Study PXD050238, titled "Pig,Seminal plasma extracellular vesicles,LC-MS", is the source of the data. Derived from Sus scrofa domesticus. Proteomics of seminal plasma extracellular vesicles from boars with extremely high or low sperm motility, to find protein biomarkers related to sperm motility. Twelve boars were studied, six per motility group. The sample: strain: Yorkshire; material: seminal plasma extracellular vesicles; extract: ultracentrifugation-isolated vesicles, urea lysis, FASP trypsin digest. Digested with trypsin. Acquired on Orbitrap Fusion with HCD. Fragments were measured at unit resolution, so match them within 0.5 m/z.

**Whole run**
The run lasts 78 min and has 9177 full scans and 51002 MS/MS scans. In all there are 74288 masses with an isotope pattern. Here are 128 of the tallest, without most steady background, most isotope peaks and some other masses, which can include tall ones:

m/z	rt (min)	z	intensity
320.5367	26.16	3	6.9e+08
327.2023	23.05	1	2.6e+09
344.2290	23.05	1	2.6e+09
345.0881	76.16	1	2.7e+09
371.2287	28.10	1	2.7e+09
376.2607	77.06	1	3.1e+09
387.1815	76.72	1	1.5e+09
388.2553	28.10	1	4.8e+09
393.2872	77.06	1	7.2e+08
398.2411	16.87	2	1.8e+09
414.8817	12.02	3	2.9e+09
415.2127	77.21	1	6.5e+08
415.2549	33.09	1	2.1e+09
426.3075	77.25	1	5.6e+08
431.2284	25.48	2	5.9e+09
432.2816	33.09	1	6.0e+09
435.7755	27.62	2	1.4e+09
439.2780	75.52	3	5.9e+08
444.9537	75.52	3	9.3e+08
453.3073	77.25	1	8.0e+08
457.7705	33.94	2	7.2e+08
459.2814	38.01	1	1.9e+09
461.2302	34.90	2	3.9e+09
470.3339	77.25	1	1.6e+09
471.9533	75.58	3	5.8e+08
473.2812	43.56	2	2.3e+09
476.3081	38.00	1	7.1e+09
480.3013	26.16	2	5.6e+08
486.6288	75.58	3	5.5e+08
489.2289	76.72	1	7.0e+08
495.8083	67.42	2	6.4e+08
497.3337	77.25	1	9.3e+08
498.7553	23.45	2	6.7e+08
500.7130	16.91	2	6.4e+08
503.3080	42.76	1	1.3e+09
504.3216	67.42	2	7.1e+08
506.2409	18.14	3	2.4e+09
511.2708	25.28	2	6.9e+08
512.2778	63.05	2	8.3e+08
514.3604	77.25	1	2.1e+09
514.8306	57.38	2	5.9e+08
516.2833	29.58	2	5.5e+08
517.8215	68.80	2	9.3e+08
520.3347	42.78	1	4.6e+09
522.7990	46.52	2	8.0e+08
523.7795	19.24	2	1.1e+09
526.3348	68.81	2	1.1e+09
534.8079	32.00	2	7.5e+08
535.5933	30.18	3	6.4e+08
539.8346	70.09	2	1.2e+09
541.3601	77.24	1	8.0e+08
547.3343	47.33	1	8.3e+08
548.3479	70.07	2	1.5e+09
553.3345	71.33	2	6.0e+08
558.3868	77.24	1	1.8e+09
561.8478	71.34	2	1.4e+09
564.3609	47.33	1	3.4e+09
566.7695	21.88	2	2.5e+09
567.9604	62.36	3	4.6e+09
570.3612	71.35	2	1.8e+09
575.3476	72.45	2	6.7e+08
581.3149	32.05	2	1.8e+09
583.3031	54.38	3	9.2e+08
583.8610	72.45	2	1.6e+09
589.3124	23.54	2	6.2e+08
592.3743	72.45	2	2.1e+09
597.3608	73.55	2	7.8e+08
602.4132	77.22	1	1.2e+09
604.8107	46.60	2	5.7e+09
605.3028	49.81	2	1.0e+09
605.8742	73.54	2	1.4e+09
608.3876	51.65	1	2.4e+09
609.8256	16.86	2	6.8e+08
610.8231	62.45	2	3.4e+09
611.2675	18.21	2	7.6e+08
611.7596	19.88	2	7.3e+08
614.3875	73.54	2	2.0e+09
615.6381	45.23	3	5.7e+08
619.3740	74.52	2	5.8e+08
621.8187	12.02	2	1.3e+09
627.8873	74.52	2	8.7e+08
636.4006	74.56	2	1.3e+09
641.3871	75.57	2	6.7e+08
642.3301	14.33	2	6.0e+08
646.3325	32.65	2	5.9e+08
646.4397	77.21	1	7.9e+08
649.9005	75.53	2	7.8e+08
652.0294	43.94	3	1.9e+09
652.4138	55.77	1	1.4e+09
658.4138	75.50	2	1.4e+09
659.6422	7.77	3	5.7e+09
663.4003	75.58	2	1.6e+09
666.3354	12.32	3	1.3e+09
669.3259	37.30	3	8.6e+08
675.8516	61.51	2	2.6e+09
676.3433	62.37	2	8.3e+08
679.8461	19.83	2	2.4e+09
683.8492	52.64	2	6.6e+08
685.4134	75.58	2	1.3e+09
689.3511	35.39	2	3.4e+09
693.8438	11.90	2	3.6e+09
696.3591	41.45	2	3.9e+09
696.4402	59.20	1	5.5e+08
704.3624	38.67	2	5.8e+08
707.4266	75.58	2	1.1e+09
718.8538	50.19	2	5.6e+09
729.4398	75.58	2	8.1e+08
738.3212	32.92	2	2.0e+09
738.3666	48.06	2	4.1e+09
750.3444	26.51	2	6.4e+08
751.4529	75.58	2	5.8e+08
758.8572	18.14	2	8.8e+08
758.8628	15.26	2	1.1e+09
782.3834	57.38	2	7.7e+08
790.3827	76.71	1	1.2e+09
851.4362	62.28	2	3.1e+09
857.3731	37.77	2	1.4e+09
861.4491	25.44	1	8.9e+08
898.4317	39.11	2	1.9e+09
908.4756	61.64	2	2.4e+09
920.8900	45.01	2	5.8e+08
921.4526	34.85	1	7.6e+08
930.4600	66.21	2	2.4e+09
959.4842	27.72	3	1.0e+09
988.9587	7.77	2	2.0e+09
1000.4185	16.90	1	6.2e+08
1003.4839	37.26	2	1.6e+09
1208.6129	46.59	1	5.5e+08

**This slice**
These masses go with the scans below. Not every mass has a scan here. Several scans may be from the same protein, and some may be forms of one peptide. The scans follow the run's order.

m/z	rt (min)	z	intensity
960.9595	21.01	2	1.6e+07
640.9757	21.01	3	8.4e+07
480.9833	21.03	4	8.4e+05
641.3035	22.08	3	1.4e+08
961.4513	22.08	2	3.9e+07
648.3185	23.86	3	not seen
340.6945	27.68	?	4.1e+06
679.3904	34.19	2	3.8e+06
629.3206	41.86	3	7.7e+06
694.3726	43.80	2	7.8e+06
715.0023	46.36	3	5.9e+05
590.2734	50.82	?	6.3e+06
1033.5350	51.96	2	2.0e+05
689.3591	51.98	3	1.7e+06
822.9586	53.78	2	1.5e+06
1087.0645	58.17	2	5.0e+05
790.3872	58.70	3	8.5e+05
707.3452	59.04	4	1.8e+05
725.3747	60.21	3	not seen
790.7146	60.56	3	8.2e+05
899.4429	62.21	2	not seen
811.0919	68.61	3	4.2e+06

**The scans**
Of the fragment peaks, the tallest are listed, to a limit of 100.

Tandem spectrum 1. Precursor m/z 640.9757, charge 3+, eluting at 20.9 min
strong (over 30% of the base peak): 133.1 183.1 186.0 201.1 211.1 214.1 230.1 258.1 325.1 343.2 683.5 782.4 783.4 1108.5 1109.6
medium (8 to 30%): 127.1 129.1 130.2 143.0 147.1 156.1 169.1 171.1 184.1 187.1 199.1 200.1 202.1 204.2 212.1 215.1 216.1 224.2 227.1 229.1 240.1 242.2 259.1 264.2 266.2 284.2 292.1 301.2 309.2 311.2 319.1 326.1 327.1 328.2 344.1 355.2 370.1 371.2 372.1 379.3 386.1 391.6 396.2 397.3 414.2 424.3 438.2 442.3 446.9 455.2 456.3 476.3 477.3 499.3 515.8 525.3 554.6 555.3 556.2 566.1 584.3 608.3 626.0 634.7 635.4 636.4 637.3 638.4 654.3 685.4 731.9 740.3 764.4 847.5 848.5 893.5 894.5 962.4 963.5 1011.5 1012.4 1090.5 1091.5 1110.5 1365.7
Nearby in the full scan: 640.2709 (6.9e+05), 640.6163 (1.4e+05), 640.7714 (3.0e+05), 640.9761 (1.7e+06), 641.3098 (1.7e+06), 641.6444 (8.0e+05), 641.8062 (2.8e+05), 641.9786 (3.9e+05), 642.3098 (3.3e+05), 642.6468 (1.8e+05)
Candidate peptides:
1. EVNVNPC(+57.02)PTQPC(+57.02)QLHK [99%]
From: NPC intracellular cholesterol transporter 2 (NPC2, O97763)
Matched peaks:
147.1	y1
284.2	y2
397.3	y3
199.1	y3 2+
525.3	y4
685.4	y5
782.4	y6
1108.5	y9
634.7	y10 2+
1365.7	y11
683.5	y11 2+
740.3	y12 2+
229.1	b2
343.2	b3
442.3	b4
129.1	y1-H2O
379.3	y3-H2O
764.4	y6-H2O
893.5	y7-NH3
211.1	b2-H2O
325.1	b3-H2O
201.1	a2
414.2	a4
1011.5	y8 or b9
783.4	y6 M+1
894.5	y7-NH3 M+1
1109.6	y9 M+1

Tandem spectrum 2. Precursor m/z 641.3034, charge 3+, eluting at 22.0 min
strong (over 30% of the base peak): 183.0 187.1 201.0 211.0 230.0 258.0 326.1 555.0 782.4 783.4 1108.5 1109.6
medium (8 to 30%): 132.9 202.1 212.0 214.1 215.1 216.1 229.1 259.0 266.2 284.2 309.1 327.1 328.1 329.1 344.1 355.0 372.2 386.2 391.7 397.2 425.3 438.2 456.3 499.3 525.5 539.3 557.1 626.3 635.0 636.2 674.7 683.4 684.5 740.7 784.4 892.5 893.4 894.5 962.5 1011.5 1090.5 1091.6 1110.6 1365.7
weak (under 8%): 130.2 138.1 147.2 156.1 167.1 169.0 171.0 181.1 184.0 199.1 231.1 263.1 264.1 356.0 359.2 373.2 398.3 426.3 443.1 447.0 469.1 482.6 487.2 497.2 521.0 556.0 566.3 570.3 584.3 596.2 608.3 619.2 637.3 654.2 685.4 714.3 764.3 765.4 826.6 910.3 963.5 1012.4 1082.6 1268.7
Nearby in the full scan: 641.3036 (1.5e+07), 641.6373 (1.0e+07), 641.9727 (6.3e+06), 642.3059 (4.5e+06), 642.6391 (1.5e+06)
Relative to scan 1, the neutral mass is about 0.98 Da heavier. Recurring here: that scan's y3, y3 2+, y6, y9, y10 2+, y11, y11 2+ and y12 2+.
Candidate peptides:
1. EVN(+0.98)VNPC(+57.02)PTQPC(+57.02)QLHK [95%]
From: NPC intracellular cholesterol transporter 2 (NPC2, O97763)
Matched peaks:
147.2	y1
284.2	y2
397.2	y3
199.1	y3 2+
782.4	y6
391.7	y6 2+
910.3	y7
1011.5	y8
1108.5	y9
555.0	y9 2+
1268.7	y10
635.0	y10 2+
1365.7	y11
683.4	y11 2+
740.7	y12 2+
229.1	b2
344.1	b3
443.1	b4
654.2	b6
619.2	b11 2+
130.2	y1-NH3
266.2	y2-H2O
764.3	y6-H2O
765.4	y6-NH3
892.5	y7-H2O
1091.6	y9-NH3
211.0	b2-H2O
326.1	b3-H2O
539.3	b5-H2O
201.0	a2
893.4	y7-NH3 or b8-H2O
398.3	y3 M+1
783.4	y6 M+1
1109.6	y9 M+1

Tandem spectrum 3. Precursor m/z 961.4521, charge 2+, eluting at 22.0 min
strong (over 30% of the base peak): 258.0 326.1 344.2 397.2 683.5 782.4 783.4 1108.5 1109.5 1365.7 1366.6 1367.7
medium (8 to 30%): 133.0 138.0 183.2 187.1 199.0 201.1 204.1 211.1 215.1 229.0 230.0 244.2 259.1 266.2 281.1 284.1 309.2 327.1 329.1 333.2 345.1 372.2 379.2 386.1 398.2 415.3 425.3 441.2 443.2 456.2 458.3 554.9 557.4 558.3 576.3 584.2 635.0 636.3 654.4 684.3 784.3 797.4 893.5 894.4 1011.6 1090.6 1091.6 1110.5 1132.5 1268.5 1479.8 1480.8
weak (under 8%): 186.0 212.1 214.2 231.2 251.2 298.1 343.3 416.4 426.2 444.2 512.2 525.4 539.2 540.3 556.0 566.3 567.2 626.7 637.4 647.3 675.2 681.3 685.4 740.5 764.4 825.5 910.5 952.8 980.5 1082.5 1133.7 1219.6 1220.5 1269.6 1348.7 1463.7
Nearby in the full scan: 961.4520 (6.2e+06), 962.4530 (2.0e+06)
The same neutral mass as scan 2, in a different charge state and at about the same time. Recurring here: that scan's y8, y9, y9 2+, y10, y10 2+, y11, y11 2+ and y12 2+.
Candidate peptides:
1. EVN(+0.98)VNPC(+57.02)PTQPC(+57.02)QLHK [95%]
From: NPC intracellular cholesterol transporter 2 (NPC2, O97763)
Matched peaks:
284.1	y2
397.2	y3
525.4	y4
685.4	y5
782.4	y6
910.5	y7
1011.6	y8
1108.5	y9
554.9	y9 2+
1268.5	y10
635.0	y10 2+
1365.7	y11
683.5	y11 2+
1479.8	y12
740.5	y12 2+
229.0	b2
344.2	b3
443.2	b4
557.4	b5
654.4	b6
266.2	y2-H2O
379.2	y3-H2O
764.4	y6-H2O
1090.6	y9-H2O
1348.7	y11-NH3
211.1	b2-H2O
326.1	b3-H2O
425.3	b4-H2O
539.2	b5-H2O
540.3	b5-NH3
636.3	b6-H2O
797.4	b7-NH3
1219.6	b11-H2O
201.1	a2
415.3	a4
893.5	y7-NH3 or b8-H2O
444.2	b4 M+1
558.3	b5 M+1
783.4	y6 M+1
1109.5	y9 M+1
1269.6	y10 M+1
1366.6	y11 M+1
1480.8	y12 M+1

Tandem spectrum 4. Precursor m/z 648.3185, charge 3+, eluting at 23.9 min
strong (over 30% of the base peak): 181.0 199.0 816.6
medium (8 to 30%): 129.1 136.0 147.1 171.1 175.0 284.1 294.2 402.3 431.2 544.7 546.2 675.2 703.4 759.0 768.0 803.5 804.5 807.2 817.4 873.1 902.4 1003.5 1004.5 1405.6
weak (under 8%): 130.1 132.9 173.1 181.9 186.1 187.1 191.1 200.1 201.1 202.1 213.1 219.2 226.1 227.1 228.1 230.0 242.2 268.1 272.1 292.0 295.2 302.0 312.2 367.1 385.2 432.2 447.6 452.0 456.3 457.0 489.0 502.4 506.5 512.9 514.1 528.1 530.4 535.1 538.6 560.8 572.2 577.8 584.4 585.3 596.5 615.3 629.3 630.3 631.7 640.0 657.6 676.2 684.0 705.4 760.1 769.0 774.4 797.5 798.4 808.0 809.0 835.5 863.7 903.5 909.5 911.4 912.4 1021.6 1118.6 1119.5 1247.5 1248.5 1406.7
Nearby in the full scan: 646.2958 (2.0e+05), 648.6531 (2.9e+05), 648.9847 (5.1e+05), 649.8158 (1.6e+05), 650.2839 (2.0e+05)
Candidate peptides:
1. PTLPEGTEDTVKEDAANR [99%]
From: Gelsolin (GSN, P20305)
Matched peaks:
175.0	y1
431.2	y4
546.2	y5
675.2	y6
803.5	y7
402.3	y7 2+
902.4	y8
1003.5	y9
502.4	y9 2+
1118.6	y10
1247.5	y11
1405.6	y13
703.4	y13 2+
768.0	y14 2+
816.6	y15 2+
544.7	y15 3+
873.1	y16 2+
199.0	b2
312.2	b3
272.1	y2-NH3
759.0	y14-H2O 2+
294.2	b3-H2O
171.1	a2
284.1	a3
181.0	b2-H2O or y3 2+
432.2	y4 M+1
676.2	y6 M+1
804.5	y7 M+1
903.5	y8 M+1
1004.5	y9 M+1
1119.5	y10 M+1
1248.5	y11 M+1
1406.7	y13 M+1

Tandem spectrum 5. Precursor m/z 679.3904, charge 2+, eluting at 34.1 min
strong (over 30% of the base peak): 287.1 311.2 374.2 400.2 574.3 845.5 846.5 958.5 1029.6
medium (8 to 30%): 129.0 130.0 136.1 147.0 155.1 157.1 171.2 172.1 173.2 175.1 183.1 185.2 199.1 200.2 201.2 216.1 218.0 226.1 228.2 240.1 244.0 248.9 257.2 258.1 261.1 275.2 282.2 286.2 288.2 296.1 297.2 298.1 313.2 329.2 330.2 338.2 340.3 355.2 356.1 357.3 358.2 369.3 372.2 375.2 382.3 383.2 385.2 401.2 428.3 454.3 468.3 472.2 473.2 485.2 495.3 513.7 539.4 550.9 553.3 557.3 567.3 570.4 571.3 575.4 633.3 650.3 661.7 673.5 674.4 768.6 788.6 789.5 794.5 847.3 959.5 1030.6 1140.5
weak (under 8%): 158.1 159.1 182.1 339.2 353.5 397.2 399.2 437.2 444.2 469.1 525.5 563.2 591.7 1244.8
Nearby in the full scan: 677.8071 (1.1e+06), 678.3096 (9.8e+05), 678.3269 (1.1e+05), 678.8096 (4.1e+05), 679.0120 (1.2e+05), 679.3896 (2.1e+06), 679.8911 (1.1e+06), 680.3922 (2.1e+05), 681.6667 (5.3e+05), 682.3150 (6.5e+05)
Candidate peptides:
1. LSQALGN(+0.98)VTVVQK [95%]
From: ATP-dependent (S)-NAD(P)H-hydrate dehydratase (NAXD, A0A8D1IDM8)
Matched peaks:
147.0	y1
275.2	y2
374.2	y3
473.2	y4
574.3	y5
673.5	y6
788.6	y7
845.5	y8
958.5	y9
1029.6	y10
1244.8	y12
201.2	b2
329.2	b3
400.2	b4
257.2	y2-H2O
258.1	y2-NH3
557.3	y5-NH3
183.1	b2-H2O
311.2	b3-H2O
383.2	b4-NH3
495.3	b5-H2O
553.3	b6-NH3
173.2	a2
372.2	a4
485.2	a5
570.4	b6 or y11-H2O 2+
375.2	y3 M+1
401.2	b4 M+1
575.4	y5 M+1
674.4	y6 M+1
846.5	y8 M+1
959.5	y9 M+1
1030.6	y10 M+1

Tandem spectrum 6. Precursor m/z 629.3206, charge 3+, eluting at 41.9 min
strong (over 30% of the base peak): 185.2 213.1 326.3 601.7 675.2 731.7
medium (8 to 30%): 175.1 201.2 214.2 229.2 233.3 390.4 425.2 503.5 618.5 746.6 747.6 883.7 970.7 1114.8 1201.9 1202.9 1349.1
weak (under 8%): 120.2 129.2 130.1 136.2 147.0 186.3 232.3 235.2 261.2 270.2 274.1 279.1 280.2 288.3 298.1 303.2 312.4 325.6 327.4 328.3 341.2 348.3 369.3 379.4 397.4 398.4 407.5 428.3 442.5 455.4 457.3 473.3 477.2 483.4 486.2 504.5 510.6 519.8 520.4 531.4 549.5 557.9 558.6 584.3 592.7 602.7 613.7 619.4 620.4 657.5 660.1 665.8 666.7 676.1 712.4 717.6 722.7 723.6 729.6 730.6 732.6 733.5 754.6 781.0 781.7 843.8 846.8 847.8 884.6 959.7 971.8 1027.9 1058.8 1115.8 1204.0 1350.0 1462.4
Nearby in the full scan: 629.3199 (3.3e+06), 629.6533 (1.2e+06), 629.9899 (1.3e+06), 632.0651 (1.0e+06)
Candidate peptides:
1. PN(+0.98)IVLFSGSSHQDLSQR [99%]
From: Ribose-phosphate pyrophosphokinase 2 (A0A4X1UQ96)
Matched peaks:
175.1	y1
303.2	y2
390.4	y3
503.5	y4
618.5	y5
746.6	y6
883.7	y7
970.7	y8
1114.8	y10
1201.9	y11
601.7	y11 2+
1349.1	y12
675.2	y12 2+
731.7	y13 2+
781.0	y14 2+
213.1	b2
326.3	b3
425.2	b4
754.6	b7-H2O
185.2	a2
120.2	imm F
504.5	y4 M+1
619.4	y5 M+1
747.6	y6 M+1
884.6	y7 M+1
971.8	y8 M+1
1115.8	y10 M+1
1350.0	y12 M+1

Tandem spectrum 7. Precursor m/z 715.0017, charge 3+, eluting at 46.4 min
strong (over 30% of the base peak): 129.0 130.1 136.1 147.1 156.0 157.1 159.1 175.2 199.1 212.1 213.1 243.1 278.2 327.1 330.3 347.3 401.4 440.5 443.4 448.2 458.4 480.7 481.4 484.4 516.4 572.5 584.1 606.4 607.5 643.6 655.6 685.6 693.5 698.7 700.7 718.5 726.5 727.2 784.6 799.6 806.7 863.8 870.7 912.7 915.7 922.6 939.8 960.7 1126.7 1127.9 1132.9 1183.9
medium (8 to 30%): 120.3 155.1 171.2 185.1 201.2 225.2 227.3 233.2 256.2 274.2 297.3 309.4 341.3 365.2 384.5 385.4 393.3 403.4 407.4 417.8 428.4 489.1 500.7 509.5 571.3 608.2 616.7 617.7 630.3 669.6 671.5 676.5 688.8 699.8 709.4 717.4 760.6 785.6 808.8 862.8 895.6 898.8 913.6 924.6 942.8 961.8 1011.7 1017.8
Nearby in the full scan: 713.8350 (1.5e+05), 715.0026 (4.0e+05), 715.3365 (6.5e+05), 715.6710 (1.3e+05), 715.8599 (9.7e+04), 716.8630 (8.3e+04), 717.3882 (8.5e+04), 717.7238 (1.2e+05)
Candidate peptides:
1. NWRDPDQVDGPGLSYLSSH [99%]
From: Gelsolin (GSN, P20305)
Matched peaks:
156.0	y1
243.1	y2
330.3	y3
443.4	y4
606.4	y5
693.5	y6
806.7	y7
863.8	y8
960.7	y9
1017.8	y10
509.5	y10 2+
1132.9	y11
616.7	y12 2+
572.5	b4
784.6	b6
912.7	b7
1011.7	b8
1126.7	b9
225.2	y2-H2O
500.7	y10-H2O 2+
895.6	b7-NH3
760.6	b14-H2O 2+
898.8	b16-H2O 2+
669.6	b12 2+ or b5
709.4	prec-H2O 3+
136.1	imm Y
159.1	imm W
607.5	y5 M+1
785.6	b6 M+1
913.6	b7 M+1
961.8	y9 M+1
1127.9	b9 M+1

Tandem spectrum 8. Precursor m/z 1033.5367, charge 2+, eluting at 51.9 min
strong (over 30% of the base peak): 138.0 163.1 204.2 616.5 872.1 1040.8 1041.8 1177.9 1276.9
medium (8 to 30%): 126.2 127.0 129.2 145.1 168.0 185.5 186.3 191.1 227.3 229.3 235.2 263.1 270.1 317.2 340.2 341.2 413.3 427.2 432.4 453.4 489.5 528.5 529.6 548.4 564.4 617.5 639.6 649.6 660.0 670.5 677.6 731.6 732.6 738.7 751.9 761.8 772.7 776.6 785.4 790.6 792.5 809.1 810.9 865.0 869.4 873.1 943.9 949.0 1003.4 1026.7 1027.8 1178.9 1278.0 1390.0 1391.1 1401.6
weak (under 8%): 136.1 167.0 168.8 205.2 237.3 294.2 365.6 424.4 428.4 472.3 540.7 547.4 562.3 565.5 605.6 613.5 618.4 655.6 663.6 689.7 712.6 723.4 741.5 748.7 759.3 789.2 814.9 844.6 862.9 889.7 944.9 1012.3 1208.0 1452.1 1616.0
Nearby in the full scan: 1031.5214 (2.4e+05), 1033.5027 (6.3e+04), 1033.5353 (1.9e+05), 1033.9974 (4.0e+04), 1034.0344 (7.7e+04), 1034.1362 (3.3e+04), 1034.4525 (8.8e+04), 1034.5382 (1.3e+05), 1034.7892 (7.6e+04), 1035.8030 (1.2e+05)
Candidate peptides:
1. SYSPELIVHPVLDSPDAAR [99%]
From: ATP-dependent (S)-NAD(P)H-hydrate dehydratase (NAXD, A0A8D1IDM8)
Matched peaks:
317.2	y3
432.4	y4
616.5	y6
731.6	y7
844.6	y8
943.9	y9
1040.8	y10
1177.9	y11
1276.9	y12
1390.0	y13
564.4	b5
677.6	b6
790.6	b7
889.7	b8
1026.7	b9
229.3	y2-NH3
547.4	b5-NH3
772.7	b7-H2O
649.6	a6
136.1	imm Y
565.5	b5 M+1
944.9	y9 M+1
1027.8	b9 M+1
1041.8	y10 M+1
1178.9	y11 M+1
1278.0	y12 M+1
1391.1	y13 M+1

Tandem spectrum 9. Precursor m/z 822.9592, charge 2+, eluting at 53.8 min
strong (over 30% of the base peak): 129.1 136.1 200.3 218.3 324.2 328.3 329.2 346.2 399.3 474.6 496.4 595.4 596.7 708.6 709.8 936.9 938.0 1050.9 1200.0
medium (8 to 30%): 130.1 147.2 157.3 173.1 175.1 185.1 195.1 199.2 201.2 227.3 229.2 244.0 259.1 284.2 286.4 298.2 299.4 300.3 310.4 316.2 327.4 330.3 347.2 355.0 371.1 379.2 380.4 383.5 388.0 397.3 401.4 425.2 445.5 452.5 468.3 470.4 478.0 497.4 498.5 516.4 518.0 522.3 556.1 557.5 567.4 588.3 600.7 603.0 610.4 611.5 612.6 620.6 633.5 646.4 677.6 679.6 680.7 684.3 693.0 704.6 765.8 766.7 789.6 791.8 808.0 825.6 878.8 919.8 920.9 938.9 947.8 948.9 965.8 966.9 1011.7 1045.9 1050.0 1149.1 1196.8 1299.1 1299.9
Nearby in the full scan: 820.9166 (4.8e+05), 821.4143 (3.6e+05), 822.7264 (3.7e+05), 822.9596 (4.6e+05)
Candidate peptides: no reliable match

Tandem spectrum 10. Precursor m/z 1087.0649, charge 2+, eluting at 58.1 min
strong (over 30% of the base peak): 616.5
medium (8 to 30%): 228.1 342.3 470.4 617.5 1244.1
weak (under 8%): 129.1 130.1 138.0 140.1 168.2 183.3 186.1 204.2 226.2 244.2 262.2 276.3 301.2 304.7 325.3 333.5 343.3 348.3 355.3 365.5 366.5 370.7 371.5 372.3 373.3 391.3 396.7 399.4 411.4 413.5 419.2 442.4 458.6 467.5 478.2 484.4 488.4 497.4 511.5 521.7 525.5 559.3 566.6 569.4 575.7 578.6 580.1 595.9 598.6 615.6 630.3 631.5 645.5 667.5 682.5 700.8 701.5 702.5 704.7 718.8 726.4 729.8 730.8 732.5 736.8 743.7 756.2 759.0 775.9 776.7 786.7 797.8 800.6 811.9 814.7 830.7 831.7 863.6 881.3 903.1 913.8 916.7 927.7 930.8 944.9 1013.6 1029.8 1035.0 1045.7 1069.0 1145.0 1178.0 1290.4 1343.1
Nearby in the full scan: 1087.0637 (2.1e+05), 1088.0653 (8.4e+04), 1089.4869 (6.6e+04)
Candidate peptides:
1. INNAAFEAVVVTNTIPQEDK [99%]
From: Ribose-phosphate pyrophosphokinase 2 (A0A4X1UQ96)
Matched peaks:
616.5	y5
830.7	y7
1045.7	y9
1244.1	y11
1343.1	y12
228.1	b2
342.3	b3
413.5	b4
484.4	b5
831.7	b8
930.8	b9
1029.8	b10
598.6	y5-H2O
927.7	y8-NH3
325.3	b3-NH3
467.5	b5-NH3
743.7	b7-NH3
814.7	b8-NH3
913.8	b9-NH3
732.5	a7
617.5	y5 M+1

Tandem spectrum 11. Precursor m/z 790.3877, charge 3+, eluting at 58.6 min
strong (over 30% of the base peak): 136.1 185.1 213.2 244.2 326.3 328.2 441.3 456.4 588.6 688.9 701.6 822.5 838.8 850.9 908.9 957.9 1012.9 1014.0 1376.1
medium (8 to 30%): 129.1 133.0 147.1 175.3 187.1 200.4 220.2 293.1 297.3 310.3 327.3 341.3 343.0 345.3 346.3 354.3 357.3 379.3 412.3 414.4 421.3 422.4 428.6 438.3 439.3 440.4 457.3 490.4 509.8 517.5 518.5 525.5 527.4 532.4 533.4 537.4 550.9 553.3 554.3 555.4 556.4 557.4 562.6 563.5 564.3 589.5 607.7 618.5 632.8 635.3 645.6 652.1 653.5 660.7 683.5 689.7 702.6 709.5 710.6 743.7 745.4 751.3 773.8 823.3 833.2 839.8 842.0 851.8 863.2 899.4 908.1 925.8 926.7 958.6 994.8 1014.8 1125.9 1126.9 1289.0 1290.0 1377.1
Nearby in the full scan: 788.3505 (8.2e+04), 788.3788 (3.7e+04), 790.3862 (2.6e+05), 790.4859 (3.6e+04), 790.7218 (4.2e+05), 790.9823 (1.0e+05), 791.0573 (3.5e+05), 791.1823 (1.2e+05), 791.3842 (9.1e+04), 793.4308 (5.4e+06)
Candidate peptides:
1. DPDQVDGPGLSYLSSHIANVER [99%]
From: Gelsolin (GSN, P20305)
Matched peaks:
175.3	y1
517.5	y4
588.6	y5
701.6	y6
838.8	y7
925.8	y8
1012.9	y9
1125.9	y10
1289.0	y11
1376.1	y12
745.4	y13 2+
773.8	y14 2+
850.9	y16 2+
908.1	y17 2+
957.9	y18 2+
213.2	b2
328.2	b3
456.4	b4
555.4	b5
310.3	b3-H2O
438.3	b4-H2O
537.4	b5-H2O
653.5	b6-NH3
709.5	b7-H2O
185.1	a2
994.8	b10 or y9-H2O
136.1	imm Y
457.3	b4 M+1
702.6	y6 M+1
839.8	y7 M+1
926.7	y8 M+1
1014.0	y9 M+1
1126.9	y10 M+1
1290.0	y11 M+1
1377.1	y12 M+1

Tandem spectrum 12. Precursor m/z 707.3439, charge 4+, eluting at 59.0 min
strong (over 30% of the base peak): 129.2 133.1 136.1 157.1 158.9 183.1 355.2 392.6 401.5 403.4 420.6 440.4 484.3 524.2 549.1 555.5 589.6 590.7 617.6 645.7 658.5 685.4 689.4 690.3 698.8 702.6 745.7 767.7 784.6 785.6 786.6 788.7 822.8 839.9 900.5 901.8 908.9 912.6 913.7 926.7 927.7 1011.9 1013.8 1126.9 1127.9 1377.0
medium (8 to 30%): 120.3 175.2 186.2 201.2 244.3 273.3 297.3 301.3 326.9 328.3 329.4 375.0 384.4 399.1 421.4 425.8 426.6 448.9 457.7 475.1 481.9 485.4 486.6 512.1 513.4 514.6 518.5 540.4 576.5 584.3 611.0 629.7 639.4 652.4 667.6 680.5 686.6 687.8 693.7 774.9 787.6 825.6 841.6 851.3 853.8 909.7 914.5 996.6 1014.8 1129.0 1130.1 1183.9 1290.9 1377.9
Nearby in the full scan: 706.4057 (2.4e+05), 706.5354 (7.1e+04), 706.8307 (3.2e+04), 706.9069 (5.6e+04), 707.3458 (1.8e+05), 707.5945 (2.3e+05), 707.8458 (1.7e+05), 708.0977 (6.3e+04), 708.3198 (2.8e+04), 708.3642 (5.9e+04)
Relative to scan 7, the neutral mass is about 683.36 Da heavier. Recurring here: that scan's b6 and b7. Shifted by that mass: that scan's y1 to 839.9 (y7 here), y2 to 926.7 (y8 here), y3 to 1013.8 (y9 here), y4 to 1126.9 (y10 here), y6 to 1377.0 (y12 here).
Candidate peptides:
1. NWRDPDQVDGPGLSYLSSHIAN(+0.98)VER [98%]
From: Gelsolin (GSN, P20305)
Matched peaks:
403.4	y3
518.5	y4
589.6	y5
702.6	y6
839.9	y7
420.6	y7 2+
926.7	y8
1013.8	y9
1126.9	y10
645.7	y11 2+
1377.0	y12
745.7	y13 2+
822.8	y15 2+
549.1	y15 3+
908.9	y17 2+
639.4	y18 3+
301.3	b2
784.6	b6
912.6	b7
1183.9	b10
909.7	y8-NH3
851.3	y16 2+ or b15 2+
590.7	y5 M+1
913.7	b7 M+1
1014.8	y9 M+1
1127.9	y10 M+1
1377.9	y12 M+1

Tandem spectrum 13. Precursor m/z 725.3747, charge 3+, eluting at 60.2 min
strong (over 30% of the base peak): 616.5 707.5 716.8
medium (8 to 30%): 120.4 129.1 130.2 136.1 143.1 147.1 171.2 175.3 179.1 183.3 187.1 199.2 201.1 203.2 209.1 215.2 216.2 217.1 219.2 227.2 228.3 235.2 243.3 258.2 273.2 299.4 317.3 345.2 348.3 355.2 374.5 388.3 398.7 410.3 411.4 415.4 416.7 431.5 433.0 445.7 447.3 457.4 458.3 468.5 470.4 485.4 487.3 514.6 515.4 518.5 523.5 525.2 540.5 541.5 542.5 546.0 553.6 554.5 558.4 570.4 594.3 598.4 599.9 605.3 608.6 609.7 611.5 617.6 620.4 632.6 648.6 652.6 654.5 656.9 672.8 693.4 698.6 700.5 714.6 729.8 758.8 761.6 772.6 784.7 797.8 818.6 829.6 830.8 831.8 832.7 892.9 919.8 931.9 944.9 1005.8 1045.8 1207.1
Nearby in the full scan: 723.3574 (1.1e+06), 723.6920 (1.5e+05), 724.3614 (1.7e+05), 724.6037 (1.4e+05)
Candidate peptides:
1. INN(+0.98)AAFEAVVVTNTIPQEDK [80%]
2. IN(+0.98)NAAFEAVVVTNTIPQEDK [15%]
From: Ribose-phosphate pyrophosphokinase 2 (A0A4X1UQ96)
Matched peaks under the best match:
616.5	y5
729.8	y6
944.9	y8
1045.8	y9
707.5	y13 2+
485.4	b5
632.6	b6
761.6	b7
832.7	b8
892.9	b17 2+
120.4	imm F
617.6	y5 M+1

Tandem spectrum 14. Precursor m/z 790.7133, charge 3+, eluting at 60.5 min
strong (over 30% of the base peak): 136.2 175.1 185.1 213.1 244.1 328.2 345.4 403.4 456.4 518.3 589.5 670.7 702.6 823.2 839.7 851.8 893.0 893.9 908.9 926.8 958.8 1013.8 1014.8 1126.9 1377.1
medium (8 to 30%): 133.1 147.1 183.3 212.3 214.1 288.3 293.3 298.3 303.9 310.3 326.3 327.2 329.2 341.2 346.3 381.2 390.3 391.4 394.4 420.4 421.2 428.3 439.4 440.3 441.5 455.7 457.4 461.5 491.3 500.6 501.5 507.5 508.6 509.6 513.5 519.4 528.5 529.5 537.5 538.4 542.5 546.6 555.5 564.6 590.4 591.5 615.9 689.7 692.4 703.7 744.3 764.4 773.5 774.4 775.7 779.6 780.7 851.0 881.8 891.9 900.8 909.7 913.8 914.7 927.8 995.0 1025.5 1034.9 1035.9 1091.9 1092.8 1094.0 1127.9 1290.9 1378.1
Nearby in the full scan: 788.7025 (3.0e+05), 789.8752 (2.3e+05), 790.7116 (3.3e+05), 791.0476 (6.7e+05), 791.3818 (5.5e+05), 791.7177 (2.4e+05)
Against scan 11, this peptide measures about 0.98 Da heavier. Shared peaks include scan 11's b2, b3, b4, b5 and y1.
Candidate peptides:
1. DPDQVDGPGLSYLSSHIAN(+0.98)VER [98%]
From: Gelsolin (GSN, P20305)
Matched peaks:
175.1	y1
403.4	y3
518.3	y4
589.5	y5
702.6	y6
839.7	y7
420.4	y7 2+
926.8	y8
1013.8	y9
507.5	y9 2+
1126.9	y10
1377.1	y12
908.9	y17 2+
213.1	b2
328.2	b3
456.4	b4
555.5	b5
881.8	b9
891.9	b17 2+
310.3	b3-H2O
439.4	b4-NH3
185.1	a2
670.7	b13-H2O 2+ or b6
136.2	imm Y
457.4	b4 M+1
519.4	y4 M+1
590.4	y5 M+1
703.7	y6 M+1
927.8	y8 M+1
1014.8	y9 M+1
1127.9	y10 M+1
1378.1	y12 M+1

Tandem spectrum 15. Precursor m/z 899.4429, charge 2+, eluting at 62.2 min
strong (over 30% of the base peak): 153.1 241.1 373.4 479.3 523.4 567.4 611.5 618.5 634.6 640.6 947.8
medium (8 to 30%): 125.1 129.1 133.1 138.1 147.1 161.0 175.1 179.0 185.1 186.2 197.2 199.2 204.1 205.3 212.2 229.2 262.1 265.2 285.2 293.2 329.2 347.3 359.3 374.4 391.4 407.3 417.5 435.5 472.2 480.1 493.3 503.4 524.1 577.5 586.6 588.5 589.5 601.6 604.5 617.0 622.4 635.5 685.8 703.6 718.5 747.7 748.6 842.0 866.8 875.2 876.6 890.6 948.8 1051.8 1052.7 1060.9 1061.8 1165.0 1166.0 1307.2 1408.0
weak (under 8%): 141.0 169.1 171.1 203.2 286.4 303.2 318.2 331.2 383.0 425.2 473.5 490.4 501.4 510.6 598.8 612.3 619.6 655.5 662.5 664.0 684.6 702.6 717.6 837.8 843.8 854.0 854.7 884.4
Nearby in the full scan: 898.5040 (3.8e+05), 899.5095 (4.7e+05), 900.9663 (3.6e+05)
Candidate peptides:
1. STTTTDMIAELGPAFSR [99%]
From: ATP-dependent (S)-NAD(P)H-hydrate dehydratase (NAXD, A0A8D1IDM8)
Matched peaks:
175.1	y1
577.5	y5
634.6	y6
747.7	y7
876.6	y8
947.8	y9
1060.9	y10
1408.0	y13
391.4	b4
1051.8	b10
171.1	b2-H2O
373.4	b4-H2O
589.5	b6-H2O
890.6	prec-H2O 2+
374.4	b4-H2O M+1
635.5	y6 M+1
948.8	y9 M+1

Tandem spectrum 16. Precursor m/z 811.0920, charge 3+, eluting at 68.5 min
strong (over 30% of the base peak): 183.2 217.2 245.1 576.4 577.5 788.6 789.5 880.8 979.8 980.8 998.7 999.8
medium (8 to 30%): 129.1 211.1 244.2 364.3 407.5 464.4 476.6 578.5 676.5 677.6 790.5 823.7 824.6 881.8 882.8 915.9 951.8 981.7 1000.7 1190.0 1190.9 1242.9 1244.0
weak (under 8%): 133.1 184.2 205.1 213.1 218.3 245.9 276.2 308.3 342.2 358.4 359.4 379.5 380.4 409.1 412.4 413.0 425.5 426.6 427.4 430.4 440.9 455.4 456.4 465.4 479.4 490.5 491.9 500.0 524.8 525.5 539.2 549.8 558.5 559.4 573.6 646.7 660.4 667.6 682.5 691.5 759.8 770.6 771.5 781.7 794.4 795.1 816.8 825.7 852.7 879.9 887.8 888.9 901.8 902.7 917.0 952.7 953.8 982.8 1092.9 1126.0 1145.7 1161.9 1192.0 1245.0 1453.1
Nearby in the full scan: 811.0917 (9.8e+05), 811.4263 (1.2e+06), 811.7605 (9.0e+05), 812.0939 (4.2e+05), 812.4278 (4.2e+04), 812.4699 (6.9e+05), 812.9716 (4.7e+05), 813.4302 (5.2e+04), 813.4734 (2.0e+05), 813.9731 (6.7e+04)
Candidate peptides:
1. AVVHGIVM(+15.99)GVPIPFPIPDPDGC(+57.02)K [99%]
From: NPC intracellular cholesterol transporter 2 (NPC2, O97763)
Matched peaks:
364.3	y3
479.4	y4
576.4	y5
691.5	y6
788.6	y7
901.8	y8
998.7	y9
1145.7	y10
1242.9	y11
1453.1	y13
407.5	b4
464.4	b5
676.5	b7
823.7	b8
880.8	b9
979.8	b10
539.2	b11 2+
1190.0	b12
558.5	y5-H2O
770.6	y7-H2O
951.8	a10
465.4	b5 M+1
559.4	y5-H2O M+1
677.6	b7 M+1
771.5	y7-H2O M+1
789.5	y7 M+1
824.6	b8 M+1
881.8	b9 M+1
980.8	b10 M+1
999.8	y9 M+1
1190.9	b12 M+1
1244.0	y11 M+1

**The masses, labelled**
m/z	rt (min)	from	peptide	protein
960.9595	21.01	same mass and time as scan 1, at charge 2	EVNVNPC(+57.02)PTQPC(+57.02)QLHK	NPC2
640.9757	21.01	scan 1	EVNVNPC(+57.02)PTQPC(+57.02)QLHK	NPC2
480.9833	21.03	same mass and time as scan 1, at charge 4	EVNVNPC(+57.02)PTQPC(+57.02)QLHK	NPC2
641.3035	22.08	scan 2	EVN(+0.98)VNPC(+57.02)PTQPC(+57.02)QLHK	NPC2
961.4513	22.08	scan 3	EVN(+0.98)VNPC(+57.02)PTQPC(+57.02)QLHK	NPC2
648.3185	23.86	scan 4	PTLPEGTEDTVKEDAANR	GSN
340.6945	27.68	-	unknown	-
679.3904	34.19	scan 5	LSQALGN(+0.98)VTVVQK	NAXD
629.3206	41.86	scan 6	PN(+0.98)IVLFSGSSHQDLSQR	Ribose-phosphate pyrophosphokinase 2 (A0A4X1UQ96)
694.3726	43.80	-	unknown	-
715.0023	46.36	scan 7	NWRDPDQVDGPGLSYLSSH	GSN
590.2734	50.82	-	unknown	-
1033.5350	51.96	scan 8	SYSPELIVHPVLDSPDAAR	NAXD
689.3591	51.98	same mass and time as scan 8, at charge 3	SYSPELIVHPVLDSPDAAR	NAXD
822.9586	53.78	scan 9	unknown	-
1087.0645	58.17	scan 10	INNAAFEAVVVTNTIPQEDK	Ribose-phosphate pyrophosphokinase 2 (A0A4X1UQ96)
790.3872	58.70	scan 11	DPDQVDGPGLSYLSSHIANVER	GSN
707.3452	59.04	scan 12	NWRDPDQVDGPGLSYLSSHIAN(+0.98)VER	GSN
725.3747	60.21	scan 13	INN(+0.98)AAFEAVVVTNTIPQEDK (site uncertain)	Ribose-phosphate pyrophosphokinase 2 (A0A4X1UQ96)
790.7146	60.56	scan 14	DPDQVDGPGLSYLSSHIAN(+0.98)VER	GSN
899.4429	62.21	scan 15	STTTTDMIAELGPAFSR	NAXD
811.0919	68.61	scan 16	AVVHGIVM(+15.99)GVPIPFPIPDPDGC(+57.02)K	NPC2

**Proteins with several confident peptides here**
- Scans 1, 2, 3 and 16: 2 peptides of NPC intracellular cholesterol transporter 2 (NPC2, O97763). These scans cover residues 36-51 and 72-94 of its 149 residues.
- Scans 4, 7, 11, 12 and 14: 4 peptides of Gelsolin (GSN, P20305). These scans cover residues 268-285 and 385-409 of its 772 residues.
- Scans 5, 8 and 15: 3 peptides of ATP-dependent (S)-NAD(P)H-hydrate dehydratase (NAXD, A0A8D1IDM8). These scans cover residues 118-136, 234-246 and 327-343 of its 347 residues.
- Scans 6, 10 and 13: 2 peptides of Ribose-phosphate pyrophosphokinase 2 (A0A4X1UQ96). These scans cover residues 2-18 and 261-280 of its 318 residues.